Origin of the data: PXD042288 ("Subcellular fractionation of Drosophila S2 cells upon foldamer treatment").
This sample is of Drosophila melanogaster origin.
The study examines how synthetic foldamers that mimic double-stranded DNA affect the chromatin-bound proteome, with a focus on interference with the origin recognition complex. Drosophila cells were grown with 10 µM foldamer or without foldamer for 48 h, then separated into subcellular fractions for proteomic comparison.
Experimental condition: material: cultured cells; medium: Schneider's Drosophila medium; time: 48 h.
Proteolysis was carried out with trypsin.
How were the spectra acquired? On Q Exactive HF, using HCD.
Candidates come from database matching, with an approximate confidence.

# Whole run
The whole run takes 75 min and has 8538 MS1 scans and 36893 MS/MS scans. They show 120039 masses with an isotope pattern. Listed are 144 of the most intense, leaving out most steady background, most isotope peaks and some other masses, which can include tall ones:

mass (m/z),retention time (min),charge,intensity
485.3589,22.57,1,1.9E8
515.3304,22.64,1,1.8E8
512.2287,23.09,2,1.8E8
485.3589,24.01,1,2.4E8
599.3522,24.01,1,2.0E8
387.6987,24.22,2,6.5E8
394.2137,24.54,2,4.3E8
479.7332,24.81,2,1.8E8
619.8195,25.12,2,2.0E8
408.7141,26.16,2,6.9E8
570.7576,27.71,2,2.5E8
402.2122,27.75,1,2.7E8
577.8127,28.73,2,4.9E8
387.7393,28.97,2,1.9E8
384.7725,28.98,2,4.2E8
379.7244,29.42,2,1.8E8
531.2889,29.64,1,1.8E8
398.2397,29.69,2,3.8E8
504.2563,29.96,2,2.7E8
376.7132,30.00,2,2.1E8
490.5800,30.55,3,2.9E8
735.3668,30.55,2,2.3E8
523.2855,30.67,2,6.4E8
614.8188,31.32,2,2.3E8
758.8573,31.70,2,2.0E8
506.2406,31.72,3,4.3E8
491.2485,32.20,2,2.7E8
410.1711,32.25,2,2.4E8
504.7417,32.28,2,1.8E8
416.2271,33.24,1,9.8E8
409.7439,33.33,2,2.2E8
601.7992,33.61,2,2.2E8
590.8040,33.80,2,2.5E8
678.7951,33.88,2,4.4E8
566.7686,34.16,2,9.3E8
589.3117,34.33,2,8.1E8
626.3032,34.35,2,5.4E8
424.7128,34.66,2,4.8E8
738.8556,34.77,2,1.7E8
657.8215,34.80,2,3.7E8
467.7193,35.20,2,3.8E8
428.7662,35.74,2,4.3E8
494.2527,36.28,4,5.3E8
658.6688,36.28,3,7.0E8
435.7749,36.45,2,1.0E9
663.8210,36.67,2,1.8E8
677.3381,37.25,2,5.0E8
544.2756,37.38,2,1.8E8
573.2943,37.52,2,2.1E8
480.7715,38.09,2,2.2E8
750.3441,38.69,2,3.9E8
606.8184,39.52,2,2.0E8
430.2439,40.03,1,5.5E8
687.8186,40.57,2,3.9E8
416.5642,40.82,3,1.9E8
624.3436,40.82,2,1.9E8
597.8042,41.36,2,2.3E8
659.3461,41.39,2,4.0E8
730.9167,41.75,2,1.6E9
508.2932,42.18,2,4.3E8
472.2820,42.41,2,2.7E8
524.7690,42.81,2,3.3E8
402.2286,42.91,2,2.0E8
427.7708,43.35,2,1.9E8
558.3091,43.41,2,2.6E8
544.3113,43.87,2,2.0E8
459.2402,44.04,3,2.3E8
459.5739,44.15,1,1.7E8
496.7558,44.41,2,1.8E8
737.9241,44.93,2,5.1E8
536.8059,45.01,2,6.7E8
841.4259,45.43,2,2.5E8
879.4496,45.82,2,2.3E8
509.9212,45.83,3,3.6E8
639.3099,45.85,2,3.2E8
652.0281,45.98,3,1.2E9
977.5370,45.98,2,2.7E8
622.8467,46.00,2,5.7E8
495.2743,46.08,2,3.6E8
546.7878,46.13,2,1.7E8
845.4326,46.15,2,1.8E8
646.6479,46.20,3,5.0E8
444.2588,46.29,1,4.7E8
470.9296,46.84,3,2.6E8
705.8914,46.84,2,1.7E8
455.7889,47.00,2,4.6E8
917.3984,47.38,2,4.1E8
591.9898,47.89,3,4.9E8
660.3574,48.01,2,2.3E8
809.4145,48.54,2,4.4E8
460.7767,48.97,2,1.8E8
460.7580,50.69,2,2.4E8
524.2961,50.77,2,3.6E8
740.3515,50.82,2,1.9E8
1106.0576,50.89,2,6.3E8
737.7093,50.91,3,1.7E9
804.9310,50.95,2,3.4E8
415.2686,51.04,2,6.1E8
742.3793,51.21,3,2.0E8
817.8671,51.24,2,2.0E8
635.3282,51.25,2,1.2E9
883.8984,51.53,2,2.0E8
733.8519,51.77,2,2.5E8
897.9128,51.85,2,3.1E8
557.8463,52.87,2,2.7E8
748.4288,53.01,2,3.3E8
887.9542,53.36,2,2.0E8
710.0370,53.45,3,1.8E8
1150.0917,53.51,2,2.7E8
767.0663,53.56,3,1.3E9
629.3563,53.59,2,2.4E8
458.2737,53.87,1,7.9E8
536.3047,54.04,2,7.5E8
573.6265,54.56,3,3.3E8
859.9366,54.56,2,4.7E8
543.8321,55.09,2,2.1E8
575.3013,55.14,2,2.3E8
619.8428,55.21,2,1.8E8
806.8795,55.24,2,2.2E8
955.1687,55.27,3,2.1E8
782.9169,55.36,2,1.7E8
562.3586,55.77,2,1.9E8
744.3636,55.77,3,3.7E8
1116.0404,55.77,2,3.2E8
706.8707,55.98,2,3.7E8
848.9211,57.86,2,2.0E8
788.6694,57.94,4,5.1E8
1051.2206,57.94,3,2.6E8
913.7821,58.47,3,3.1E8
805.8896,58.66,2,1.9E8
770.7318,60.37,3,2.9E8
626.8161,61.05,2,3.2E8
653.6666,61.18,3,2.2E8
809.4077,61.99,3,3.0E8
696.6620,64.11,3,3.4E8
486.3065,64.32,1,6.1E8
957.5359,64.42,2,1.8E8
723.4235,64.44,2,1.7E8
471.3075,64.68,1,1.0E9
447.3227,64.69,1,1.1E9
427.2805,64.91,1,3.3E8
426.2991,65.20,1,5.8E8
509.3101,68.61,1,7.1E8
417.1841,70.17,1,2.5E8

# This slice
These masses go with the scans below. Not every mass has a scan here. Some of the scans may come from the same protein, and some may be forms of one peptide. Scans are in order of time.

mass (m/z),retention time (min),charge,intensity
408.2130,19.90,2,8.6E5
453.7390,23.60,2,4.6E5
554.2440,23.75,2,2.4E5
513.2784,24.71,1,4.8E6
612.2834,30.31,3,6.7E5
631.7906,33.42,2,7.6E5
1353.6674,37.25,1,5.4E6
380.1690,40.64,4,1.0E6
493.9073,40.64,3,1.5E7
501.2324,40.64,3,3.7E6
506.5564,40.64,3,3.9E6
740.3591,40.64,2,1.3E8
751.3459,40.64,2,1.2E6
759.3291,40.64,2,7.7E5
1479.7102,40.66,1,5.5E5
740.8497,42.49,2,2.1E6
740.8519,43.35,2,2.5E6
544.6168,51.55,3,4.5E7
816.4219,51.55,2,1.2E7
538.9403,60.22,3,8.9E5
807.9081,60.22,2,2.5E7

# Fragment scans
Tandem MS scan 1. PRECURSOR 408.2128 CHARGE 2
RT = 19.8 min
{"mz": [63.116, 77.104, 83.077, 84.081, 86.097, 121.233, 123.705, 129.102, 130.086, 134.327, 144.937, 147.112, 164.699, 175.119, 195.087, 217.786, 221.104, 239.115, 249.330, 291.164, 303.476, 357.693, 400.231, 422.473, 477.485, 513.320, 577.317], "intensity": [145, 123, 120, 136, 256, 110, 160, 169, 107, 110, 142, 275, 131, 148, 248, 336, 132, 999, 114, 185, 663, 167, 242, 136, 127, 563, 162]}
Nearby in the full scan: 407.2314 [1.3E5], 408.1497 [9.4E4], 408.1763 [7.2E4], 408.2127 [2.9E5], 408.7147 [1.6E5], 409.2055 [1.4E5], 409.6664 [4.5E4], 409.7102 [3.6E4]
Peak labels: none
Peptide: no confident match

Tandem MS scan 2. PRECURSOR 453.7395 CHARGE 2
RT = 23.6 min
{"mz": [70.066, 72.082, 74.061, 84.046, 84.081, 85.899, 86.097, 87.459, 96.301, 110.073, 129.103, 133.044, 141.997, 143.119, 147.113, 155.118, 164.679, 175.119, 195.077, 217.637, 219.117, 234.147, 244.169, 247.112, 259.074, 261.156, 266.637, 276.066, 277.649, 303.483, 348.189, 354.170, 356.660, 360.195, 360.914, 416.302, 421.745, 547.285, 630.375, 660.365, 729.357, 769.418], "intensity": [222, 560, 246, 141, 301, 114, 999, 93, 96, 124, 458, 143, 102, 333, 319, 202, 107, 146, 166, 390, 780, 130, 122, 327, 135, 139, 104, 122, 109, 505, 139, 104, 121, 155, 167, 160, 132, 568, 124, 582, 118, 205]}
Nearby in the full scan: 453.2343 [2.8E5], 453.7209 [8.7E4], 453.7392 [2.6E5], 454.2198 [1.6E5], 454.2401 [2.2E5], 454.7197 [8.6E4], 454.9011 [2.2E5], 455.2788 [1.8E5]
Peak labels: 147.113 (y1+), 234.147 (y2+), 348.189 (y4+), 547.285 (y7+), 660.365 (y8+), 247.112 (b2+), 360.195 (b3+), 129.103 (y1-H2O+), 219.117 (a2+), 72.082 (imm. V), 84.081 (imm. K-NH3), 86.097 (imm. L/I)
Peptide: M(+15.99)VIGAAGGSK - 0.99
Source protein: Uncharacterized protein, isoform B (Dmel\CG4829, Q7KUX2)

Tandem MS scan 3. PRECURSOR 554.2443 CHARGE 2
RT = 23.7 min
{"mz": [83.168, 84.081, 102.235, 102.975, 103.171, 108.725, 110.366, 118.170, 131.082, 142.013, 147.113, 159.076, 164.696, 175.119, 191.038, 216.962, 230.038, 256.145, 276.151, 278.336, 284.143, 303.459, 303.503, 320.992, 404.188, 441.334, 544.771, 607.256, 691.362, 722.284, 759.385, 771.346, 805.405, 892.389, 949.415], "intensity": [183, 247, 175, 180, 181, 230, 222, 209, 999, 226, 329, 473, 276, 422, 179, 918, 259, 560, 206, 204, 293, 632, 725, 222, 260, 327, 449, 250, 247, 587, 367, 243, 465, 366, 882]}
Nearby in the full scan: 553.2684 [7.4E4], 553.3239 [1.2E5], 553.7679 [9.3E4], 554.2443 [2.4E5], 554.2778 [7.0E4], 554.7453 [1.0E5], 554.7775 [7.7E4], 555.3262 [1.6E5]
Peak labels: 147.113 (y1+), 607.256 (y5+), 722.284 (y6+), 892.389 (y8+), 949.415 (y9+), 159.076 (b2+), 131.082 (a2+), 84.081 (imm. K-NH3)
Peptide: SAGGLDSDEEK - 0.99
Source protein: Uncharacterized protein, isoform B (Dmel\CG4829, Q7KUX2)

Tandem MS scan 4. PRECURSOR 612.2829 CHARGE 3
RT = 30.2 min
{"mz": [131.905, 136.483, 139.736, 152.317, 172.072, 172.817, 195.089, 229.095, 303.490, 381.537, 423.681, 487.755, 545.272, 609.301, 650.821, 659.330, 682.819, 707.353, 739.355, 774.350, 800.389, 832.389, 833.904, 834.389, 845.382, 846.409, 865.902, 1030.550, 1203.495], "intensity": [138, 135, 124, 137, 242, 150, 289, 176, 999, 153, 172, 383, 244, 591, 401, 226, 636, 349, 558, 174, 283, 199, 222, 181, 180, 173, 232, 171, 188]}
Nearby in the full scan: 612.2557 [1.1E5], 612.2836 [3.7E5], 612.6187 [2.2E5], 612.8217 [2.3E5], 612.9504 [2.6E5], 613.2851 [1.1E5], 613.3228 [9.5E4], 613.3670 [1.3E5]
Peak labels: 487.755 (y9++), 545.272 (y10++), 609.301 (y11++), 682.819 (y12++), 739.355 (y13++), 832.389 (y15++), 172.072 (b2+), 229.095 (b3+), 650.821 (y12-CH4SO++), 800.389 (y15-CH4SO++)
Peptide: NGGELM(+15.99)QDTAAAEEARR - 0.90
Source protein: Uncharacterized protein, isoform B (Dmel\CG4829, Q7KUX2)

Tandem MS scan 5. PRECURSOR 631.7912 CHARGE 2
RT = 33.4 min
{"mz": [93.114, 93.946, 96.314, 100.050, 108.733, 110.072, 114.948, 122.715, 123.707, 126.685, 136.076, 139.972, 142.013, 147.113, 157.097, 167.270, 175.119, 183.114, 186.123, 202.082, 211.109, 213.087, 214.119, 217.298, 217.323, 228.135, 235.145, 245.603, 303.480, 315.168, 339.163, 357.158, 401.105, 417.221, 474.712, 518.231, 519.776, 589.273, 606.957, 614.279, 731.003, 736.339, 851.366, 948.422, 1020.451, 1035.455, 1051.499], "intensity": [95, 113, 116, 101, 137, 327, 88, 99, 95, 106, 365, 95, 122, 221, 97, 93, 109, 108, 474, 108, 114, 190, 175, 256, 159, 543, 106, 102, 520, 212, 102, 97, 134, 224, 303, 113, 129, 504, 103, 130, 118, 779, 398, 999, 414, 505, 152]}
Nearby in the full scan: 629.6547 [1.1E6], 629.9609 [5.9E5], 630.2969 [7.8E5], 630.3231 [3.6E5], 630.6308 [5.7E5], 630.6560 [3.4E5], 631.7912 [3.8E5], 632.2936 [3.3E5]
Peak labels: 175.119 (y1+), 417.221 (y3+), 589.273 (y5+), 736.339 (y6+), 851.366 (y7+), 948.422 (y8+), 474.712 (y8++), 1035.455 (y9+), 518.231 (y9++), 228.135 (b2+), 315.168 (b3+), 211.109 (b2-NH3+), 202.082 (internal NS), 213.087 (internal PD)
Peptide: LNSPDFGDQNR - 0.99
Source protein: Uncharacterized protein, isoform B (Dmel\CG4829, Q7KUX2)

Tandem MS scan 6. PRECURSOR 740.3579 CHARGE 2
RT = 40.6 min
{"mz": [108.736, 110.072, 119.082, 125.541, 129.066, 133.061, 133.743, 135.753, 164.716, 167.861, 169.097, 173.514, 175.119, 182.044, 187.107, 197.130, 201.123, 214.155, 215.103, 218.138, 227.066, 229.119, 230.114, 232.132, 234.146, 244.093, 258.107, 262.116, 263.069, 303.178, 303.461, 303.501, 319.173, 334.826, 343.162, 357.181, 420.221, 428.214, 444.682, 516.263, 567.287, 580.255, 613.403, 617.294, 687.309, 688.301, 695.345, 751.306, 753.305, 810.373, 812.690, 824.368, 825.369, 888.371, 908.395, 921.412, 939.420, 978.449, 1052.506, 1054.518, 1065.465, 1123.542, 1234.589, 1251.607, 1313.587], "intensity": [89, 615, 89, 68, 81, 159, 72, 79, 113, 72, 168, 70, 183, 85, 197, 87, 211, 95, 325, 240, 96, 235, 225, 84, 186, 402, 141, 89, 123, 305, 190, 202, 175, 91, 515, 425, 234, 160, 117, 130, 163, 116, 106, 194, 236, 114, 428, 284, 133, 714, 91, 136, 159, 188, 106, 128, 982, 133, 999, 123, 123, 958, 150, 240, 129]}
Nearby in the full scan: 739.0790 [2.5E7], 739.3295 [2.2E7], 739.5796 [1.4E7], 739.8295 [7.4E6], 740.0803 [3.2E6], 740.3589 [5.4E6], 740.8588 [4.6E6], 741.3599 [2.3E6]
Peak labels: 175.119 (y1+), 319.173 (y3+), 420.221 (y4+), 567.287 (y5+), 695.345 (y6+), 810.373 (y7+), 939.420 (y8+), 1052.506 (y9+), 1123.542 (y10+), 1251.607 (y11+), 229.119 (b2+), 357.181 (b3+), 428.214 (b4+), 921.412 (y8-H2O+), 1234.589 (y11-NH3+), 617.294 (y11-H2O++), 201.123 (a2+), 230.114 (internal EQ-CO), 244.093 (internal DQ), 258.107 (internal EQ)
Peptide: VEQALEDQFTSGR - 0.99
Source protein: Small ribosomal subunit protein eS8 (RpS8, Q8MLY8)

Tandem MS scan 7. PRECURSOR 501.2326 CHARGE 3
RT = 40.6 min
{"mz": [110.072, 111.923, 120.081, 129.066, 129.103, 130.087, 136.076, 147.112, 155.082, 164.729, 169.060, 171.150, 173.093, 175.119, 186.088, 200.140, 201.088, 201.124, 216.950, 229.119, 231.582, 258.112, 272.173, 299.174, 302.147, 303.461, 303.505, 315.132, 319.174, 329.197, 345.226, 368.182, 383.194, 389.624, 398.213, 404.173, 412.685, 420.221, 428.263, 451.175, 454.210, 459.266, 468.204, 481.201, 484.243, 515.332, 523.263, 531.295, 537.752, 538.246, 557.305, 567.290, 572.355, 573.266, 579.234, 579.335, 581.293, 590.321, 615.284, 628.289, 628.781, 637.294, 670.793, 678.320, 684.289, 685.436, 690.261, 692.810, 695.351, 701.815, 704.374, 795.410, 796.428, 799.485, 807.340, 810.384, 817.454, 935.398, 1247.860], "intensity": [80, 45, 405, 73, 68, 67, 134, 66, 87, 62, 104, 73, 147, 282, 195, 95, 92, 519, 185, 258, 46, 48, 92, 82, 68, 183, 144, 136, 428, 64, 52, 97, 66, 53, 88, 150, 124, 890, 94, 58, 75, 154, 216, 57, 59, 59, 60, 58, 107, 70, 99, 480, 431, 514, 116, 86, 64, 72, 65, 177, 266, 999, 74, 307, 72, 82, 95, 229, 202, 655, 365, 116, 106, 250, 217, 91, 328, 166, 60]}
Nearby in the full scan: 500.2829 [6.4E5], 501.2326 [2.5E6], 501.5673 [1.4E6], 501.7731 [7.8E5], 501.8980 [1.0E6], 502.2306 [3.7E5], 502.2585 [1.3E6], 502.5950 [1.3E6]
Relative to scan 6, this peptide measures about 21.97 Da heavier. Recurring here: scan 6's b2+, y1+, y3+, y4+, y5+, y6+ and y7+.
Peak labels: 175.119 (y1+), 319.174 (y3+), 420.221 (y4+), 567.290 (y5+), 695.351 (y6+), 810.384 (y7+), 481.201 (y8++), 537.752 (y9++), 573.266 (y10++), 637.294 (y11++), 701.815 (y12++), 229.119 (b2+), 935.398 (b8+), 302.147 (y3-NH3+), 678.320 (y6-NH3+), 628.289 (y11-H2O++), 628.781 (y11-NH3++), 692.810 (y12-H2O++), 201.124 (a2+), 120.081 (imm. F)
Peptide: VEQALEDQFTSGR and a sodium ion in place of a proton (+21.982 Da), position not fixed by the fragments - 0.90
Source protein: Small ribosomal subunit protein eS8 (RpS8, Q8MLY8)

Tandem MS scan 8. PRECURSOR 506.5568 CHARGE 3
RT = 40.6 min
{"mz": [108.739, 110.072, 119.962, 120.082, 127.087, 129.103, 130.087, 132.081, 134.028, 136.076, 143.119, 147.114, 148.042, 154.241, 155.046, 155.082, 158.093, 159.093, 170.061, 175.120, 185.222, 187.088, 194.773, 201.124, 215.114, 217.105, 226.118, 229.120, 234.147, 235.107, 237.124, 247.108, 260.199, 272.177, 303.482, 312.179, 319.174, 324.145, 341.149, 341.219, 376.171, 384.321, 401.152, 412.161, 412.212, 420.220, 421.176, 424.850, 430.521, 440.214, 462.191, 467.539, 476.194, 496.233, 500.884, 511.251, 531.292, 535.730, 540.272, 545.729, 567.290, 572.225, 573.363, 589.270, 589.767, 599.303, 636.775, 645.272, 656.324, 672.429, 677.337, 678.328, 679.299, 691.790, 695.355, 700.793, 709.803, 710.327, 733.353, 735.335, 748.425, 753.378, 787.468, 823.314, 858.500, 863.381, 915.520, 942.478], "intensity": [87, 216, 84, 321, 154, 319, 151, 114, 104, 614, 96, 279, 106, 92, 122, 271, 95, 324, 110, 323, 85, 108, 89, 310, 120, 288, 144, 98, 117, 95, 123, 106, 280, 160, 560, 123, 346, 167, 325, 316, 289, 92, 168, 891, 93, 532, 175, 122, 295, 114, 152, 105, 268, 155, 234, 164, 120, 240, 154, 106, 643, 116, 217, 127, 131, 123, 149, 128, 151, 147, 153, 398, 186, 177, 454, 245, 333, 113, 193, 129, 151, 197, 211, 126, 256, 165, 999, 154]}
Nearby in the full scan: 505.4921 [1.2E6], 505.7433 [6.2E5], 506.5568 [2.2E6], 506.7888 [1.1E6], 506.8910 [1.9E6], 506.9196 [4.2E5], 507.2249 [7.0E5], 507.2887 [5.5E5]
Relative to scan 6, this peptide measures about 37.95 Da heavier. The peaks in common include that scan's b2+, y1+, y3+, y4+, y5+ and y6+.
Peak labels: 175.120 (y1+), 319.174 (y3+), 420.220 (y4+), 567.290 (y5+), 695.355 (y6+), 545.729 (y9++), 645.272 (y11++), 430.521 (y11+++), 709.803 (y12++), 229.120 (b2+), 823.314 (b7+), 158.093 (y1-NH3+), 215.114 (y2-NH3+), 677.337 (y6-H2O+), 678.328 (y6-NH3+), 636.775 (y11-NH3++), 700.793 (y12-H2O++), 201.124 (a2+), 500.884 (p-NH3+++), 120.082 (imm. F)
Peptide: VEQALEDQFTSGR, carrying a calcium ion in place of two protons (+37.947 Da) at an undetermined site - 0.90
Source protein: Small ribosomal subunit protein eS8 (RpS8, Q8MLY8)

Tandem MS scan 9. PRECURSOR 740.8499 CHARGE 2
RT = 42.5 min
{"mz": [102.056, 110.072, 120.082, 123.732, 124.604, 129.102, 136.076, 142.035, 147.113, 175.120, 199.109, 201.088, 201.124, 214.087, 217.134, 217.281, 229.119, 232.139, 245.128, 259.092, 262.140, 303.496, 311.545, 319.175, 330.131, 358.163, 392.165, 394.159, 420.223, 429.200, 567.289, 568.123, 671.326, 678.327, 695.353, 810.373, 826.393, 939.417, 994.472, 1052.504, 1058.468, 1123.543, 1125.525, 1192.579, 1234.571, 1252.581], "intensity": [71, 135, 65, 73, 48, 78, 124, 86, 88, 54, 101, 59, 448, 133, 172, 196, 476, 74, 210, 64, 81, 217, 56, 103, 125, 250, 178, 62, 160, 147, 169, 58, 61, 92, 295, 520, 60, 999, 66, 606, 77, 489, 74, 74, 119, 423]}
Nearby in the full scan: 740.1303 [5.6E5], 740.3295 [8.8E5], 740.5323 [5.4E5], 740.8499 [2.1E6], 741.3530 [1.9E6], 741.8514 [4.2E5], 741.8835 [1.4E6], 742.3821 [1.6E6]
Against scan 6, this peptide measures about 0.98 Da heavier. The peaks in common include scan 6's y3+, y4+, y5+, y6+, y7+, y8+, y9+ and y10+. Shifted by that mass: that scan's b3+ to 358.163, b4+ to 429.200, y11+ to 1252.581.
Peak labels: 175.120 (y1+), 232.139 (y2+), 319.175 (y3+), 420.223 (y4+), 567.289 (y5+), 695.353 (y6+), 810.373 (y7+), 939.417 (y8+), 1052.504 (y9+), 1123.543 (y10+), 1252.581 (y11+), 229.119 (b2+), 358.163 (b3+), 429.200 (b4+), 671.326 (b6+), 678.327 (y6-NH3+), 1234.571 (y11-H2O+), 201.124 (a2+), 201.088 (internal Q(+0.98)A), 259.092 (internal EQ(+0.98)), 330.131 (internal EQ(+0.98)A), 102.056 (imm. E), 120.082 (imm. F)
Peptide: VEQ(+0.98)ALEDQFTSGR - 0.99
Source protein: Small ribosomal subunit protein eS8 (RpS8, Q8MLY8)

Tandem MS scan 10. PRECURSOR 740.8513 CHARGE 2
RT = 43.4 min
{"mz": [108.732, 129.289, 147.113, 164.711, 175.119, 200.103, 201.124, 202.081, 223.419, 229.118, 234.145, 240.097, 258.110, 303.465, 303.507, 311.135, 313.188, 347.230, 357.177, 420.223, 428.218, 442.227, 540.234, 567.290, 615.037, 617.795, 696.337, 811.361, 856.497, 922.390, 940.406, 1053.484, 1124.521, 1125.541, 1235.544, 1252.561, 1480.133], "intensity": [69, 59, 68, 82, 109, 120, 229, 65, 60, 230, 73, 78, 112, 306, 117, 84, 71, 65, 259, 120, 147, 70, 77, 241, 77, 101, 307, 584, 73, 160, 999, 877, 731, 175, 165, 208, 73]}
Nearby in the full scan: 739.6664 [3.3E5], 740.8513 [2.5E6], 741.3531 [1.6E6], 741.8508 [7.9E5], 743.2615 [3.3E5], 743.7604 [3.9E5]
The same precursor as scan 9. A modification may sit on another residue here, which would move the fragments between the two sites. Shared peaks include scan 9's b2+, y1+, y4+, y5+ and y11+.
Peak labels: 175.119 (y1+), 420.223 (y4+), 567.290 (y5+), 696.337 (y6+), 811.361 (y7+), 940.406 (y8+), 1053.484 (y9+), 1124.521 (y10+), 1252.561 (y11+), 229.118 (b2+), 357.177 (b3+), 428.218 (b4+), 922.390 (y8-H2O+), 1235.544 (y11-NH3+), 617.795 (y11-H2O++), 201.124 (a2+), 200.103 (internal QA), 240.097 (internal EQ-H2O), 258.110 (internal EQ), 313.188 (internal QAL)
Peptide: VEQALEDQ(+0.98)FTSGR - 0.99
Source protein: Small ribosomal subunit protein eS8 (RpS8, Q8MLY8)

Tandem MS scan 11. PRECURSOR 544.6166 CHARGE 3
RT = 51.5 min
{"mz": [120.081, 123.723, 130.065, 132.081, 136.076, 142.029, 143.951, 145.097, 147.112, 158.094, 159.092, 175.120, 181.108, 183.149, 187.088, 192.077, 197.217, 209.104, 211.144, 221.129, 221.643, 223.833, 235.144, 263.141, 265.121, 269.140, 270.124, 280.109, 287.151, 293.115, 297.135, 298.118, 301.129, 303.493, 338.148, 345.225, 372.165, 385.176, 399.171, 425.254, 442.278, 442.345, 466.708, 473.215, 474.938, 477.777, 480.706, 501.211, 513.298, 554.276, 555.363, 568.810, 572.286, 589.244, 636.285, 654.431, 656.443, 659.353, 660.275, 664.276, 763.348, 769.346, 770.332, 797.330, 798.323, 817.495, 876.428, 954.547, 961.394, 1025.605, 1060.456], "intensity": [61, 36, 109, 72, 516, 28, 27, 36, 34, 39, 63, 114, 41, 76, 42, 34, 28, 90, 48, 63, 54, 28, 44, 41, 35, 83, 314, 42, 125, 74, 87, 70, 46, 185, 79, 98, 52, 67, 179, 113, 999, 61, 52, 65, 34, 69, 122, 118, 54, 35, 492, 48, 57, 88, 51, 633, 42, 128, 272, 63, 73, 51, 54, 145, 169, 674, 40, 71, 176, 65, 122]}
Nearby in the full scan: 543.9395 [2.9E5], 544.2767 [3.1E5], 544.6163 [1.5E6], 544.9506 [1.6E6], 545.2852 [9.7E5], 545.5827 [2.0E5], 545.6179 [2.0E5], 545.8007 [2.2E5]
Peak labels: 175.120 (y1+), 345.225 (y3+), 442.278 (y4+), 221.643 (y4++), 555.363 (y5+), 654.431 (y6+), 817.495 (y7+), 954.547 (y8+), 477.777 (y8++), 513.298 (y9++), 659.353 (y11++), 158.094 (y1-NH3+), 425.254 (y4-NH3+), 568.810 (y10-H2O++), 297.135 (b2-H2O+), 298.118 (b2-NH3+), 589.244 (b4-H2O+), 660.275 (b5-H2O+), 797.330 (b6-H2O+), 798.323 (b6-NH3+), 399.171 (b6-H2O++), 961.394 (b7-NH3+), 480.706 (b7-H2O++), 1060.456 (b8-NH3+), 287.151 (a2+), 181.108 (internal AH-CO), 183.149 (internal LP-CO), 209.104 (internal AH), 211.144 (internal LP), 235.144 (internal YV-CO), 263.141 (internal YV), 265.121 (internal YE-CO), 293.115 (internal YE), 301.129 (internal HY), 338.148 (internal EAH), 372.165 (internal AHY), 501.211 (internal YEAH), 136.076 (imm. Y), 159.092 (imm. W)
Peptide: QWYEAHYVLPLGR - 0.99
Source protein: Small ribosomal subunit protein eS8 (RpS8, Q8MLY8)

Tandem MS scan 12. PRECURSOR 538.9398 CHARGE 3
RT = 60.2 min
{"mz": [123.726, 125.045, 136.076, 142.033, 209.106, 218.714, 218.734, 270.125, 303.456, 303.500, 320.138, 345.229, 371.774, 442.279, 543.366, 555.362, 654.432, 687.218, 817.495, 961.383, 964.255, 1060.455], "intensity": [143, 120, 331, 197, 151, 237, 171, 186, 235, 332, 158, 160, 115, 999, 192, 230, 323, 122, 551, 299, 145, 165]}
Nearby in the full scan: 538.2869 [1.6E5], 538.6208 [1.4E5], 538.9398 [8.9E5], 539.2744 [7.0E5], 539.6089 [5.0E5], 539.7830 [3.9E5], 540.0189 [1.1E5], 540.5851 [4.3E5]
Against scan 11, the neutral mass is about 17.03 Da lighter. The peaks in common include that scan's y3+, y4+, y5+, y6+ and y7+.
Peak labels: 345.229 (y3+), 442.279 (y4+), 555.362 (y5+), 654.432 (y6+), 817.495 (y7+), 961.383 (b7+), 1060.455 (b8+), 270.125 (a2+), 209.106 (internal AH), 136.076 (imm. Y)
Peptide: (-17.03)-QWYEAHYVLPLGR - 0.90
Source protein: Small ribosomal subunit protein eS8 (RpS8, Q8MLY8)

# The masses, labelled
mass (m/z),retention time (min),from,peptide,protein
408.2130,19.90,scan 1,no label,-
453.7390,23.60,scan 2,M(+15.99)VIGAAGGSK,"Uncharacterized protein, isoform B (Q7KUX2)"
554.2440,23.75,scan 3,SAGGLDSDEEK,"Uncharacterized protein, isoform B (Q7KUX2)"
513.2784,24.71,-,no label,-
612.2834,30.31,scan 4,NGGELM(+15.99)QDTAAAEEARR,"Uncharacterized protein, isoform B (Q7KUX2)"
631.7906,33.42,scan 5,LNSPDFGDQNR,"Uncharacterized protein, isoform B (Q7KUX2)"
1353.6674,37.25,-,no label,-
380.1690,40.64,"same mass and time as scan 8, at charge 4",VEQALEDQFTSGR with a calcium ion in place of two protons (+37.947 Da) (unlocalised),RpS8
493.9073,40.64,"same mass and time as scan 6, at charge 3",VEQALEDQFTSGR,RpS8
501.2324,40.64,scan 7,"VEQALEDQFTSGR plus a sodium ion in place of a proton (+21.982 Da), site not determined",RpS8
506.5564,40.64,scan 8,VEQALEDQFTSGR with a calcium ion in place of two protons (+37.947 Da) (unlocalised),RpS8
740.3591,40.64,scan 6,VEQALEDQFTSGR,RpS8
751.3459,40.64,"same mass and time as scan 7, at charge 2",VEQALEDQFTSGR with a sodium ion in place of a proton (+21.982 Da) (unlocalised),RpS8
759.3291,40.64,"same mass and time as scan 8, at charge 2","VEQALEDQFTSGR and a calcium ion in place of two protons (+37.947 Da), position not fixed by the fragments",RpS8
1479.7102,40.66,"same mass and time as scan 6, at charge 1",VEQALEDQFTSGR,RpS8
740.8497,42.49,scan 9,VEQ(+0.98)ALEDQFTSGR,RpS8
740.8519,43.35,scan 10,VEQALEDQ(+0.98)FTSGR,RpS8
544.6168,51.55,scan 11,QWYEAHYVLPLGR,RpS8
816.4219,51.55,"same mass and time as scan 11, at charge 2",QWYEAHYVLPLGR,RpS8
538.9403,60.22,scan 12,(-17.03)-QWYEAHYVLPLGR,RpS8
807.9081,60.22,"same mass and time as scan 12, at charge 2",(-17.03)-QWYEAHYVLPLGR,RpS8

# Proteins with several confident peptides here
- Scans 2, 3, 4 and 5: 4 peptides of Uncharacterized protein, isoform B (Dmel\CG4829, Q7KUX2). These scans cover residues 62-89, 596-606 and 718-727 of its 822 residues.
- Scans 6, 7, 8, 9, 10, 11 and 12: 2 peptides of Small ribosomal subunit protein eS8 (RpS8, Q8MLY8). These scans cover residues 111-123 and 160-172 of its 208 residues.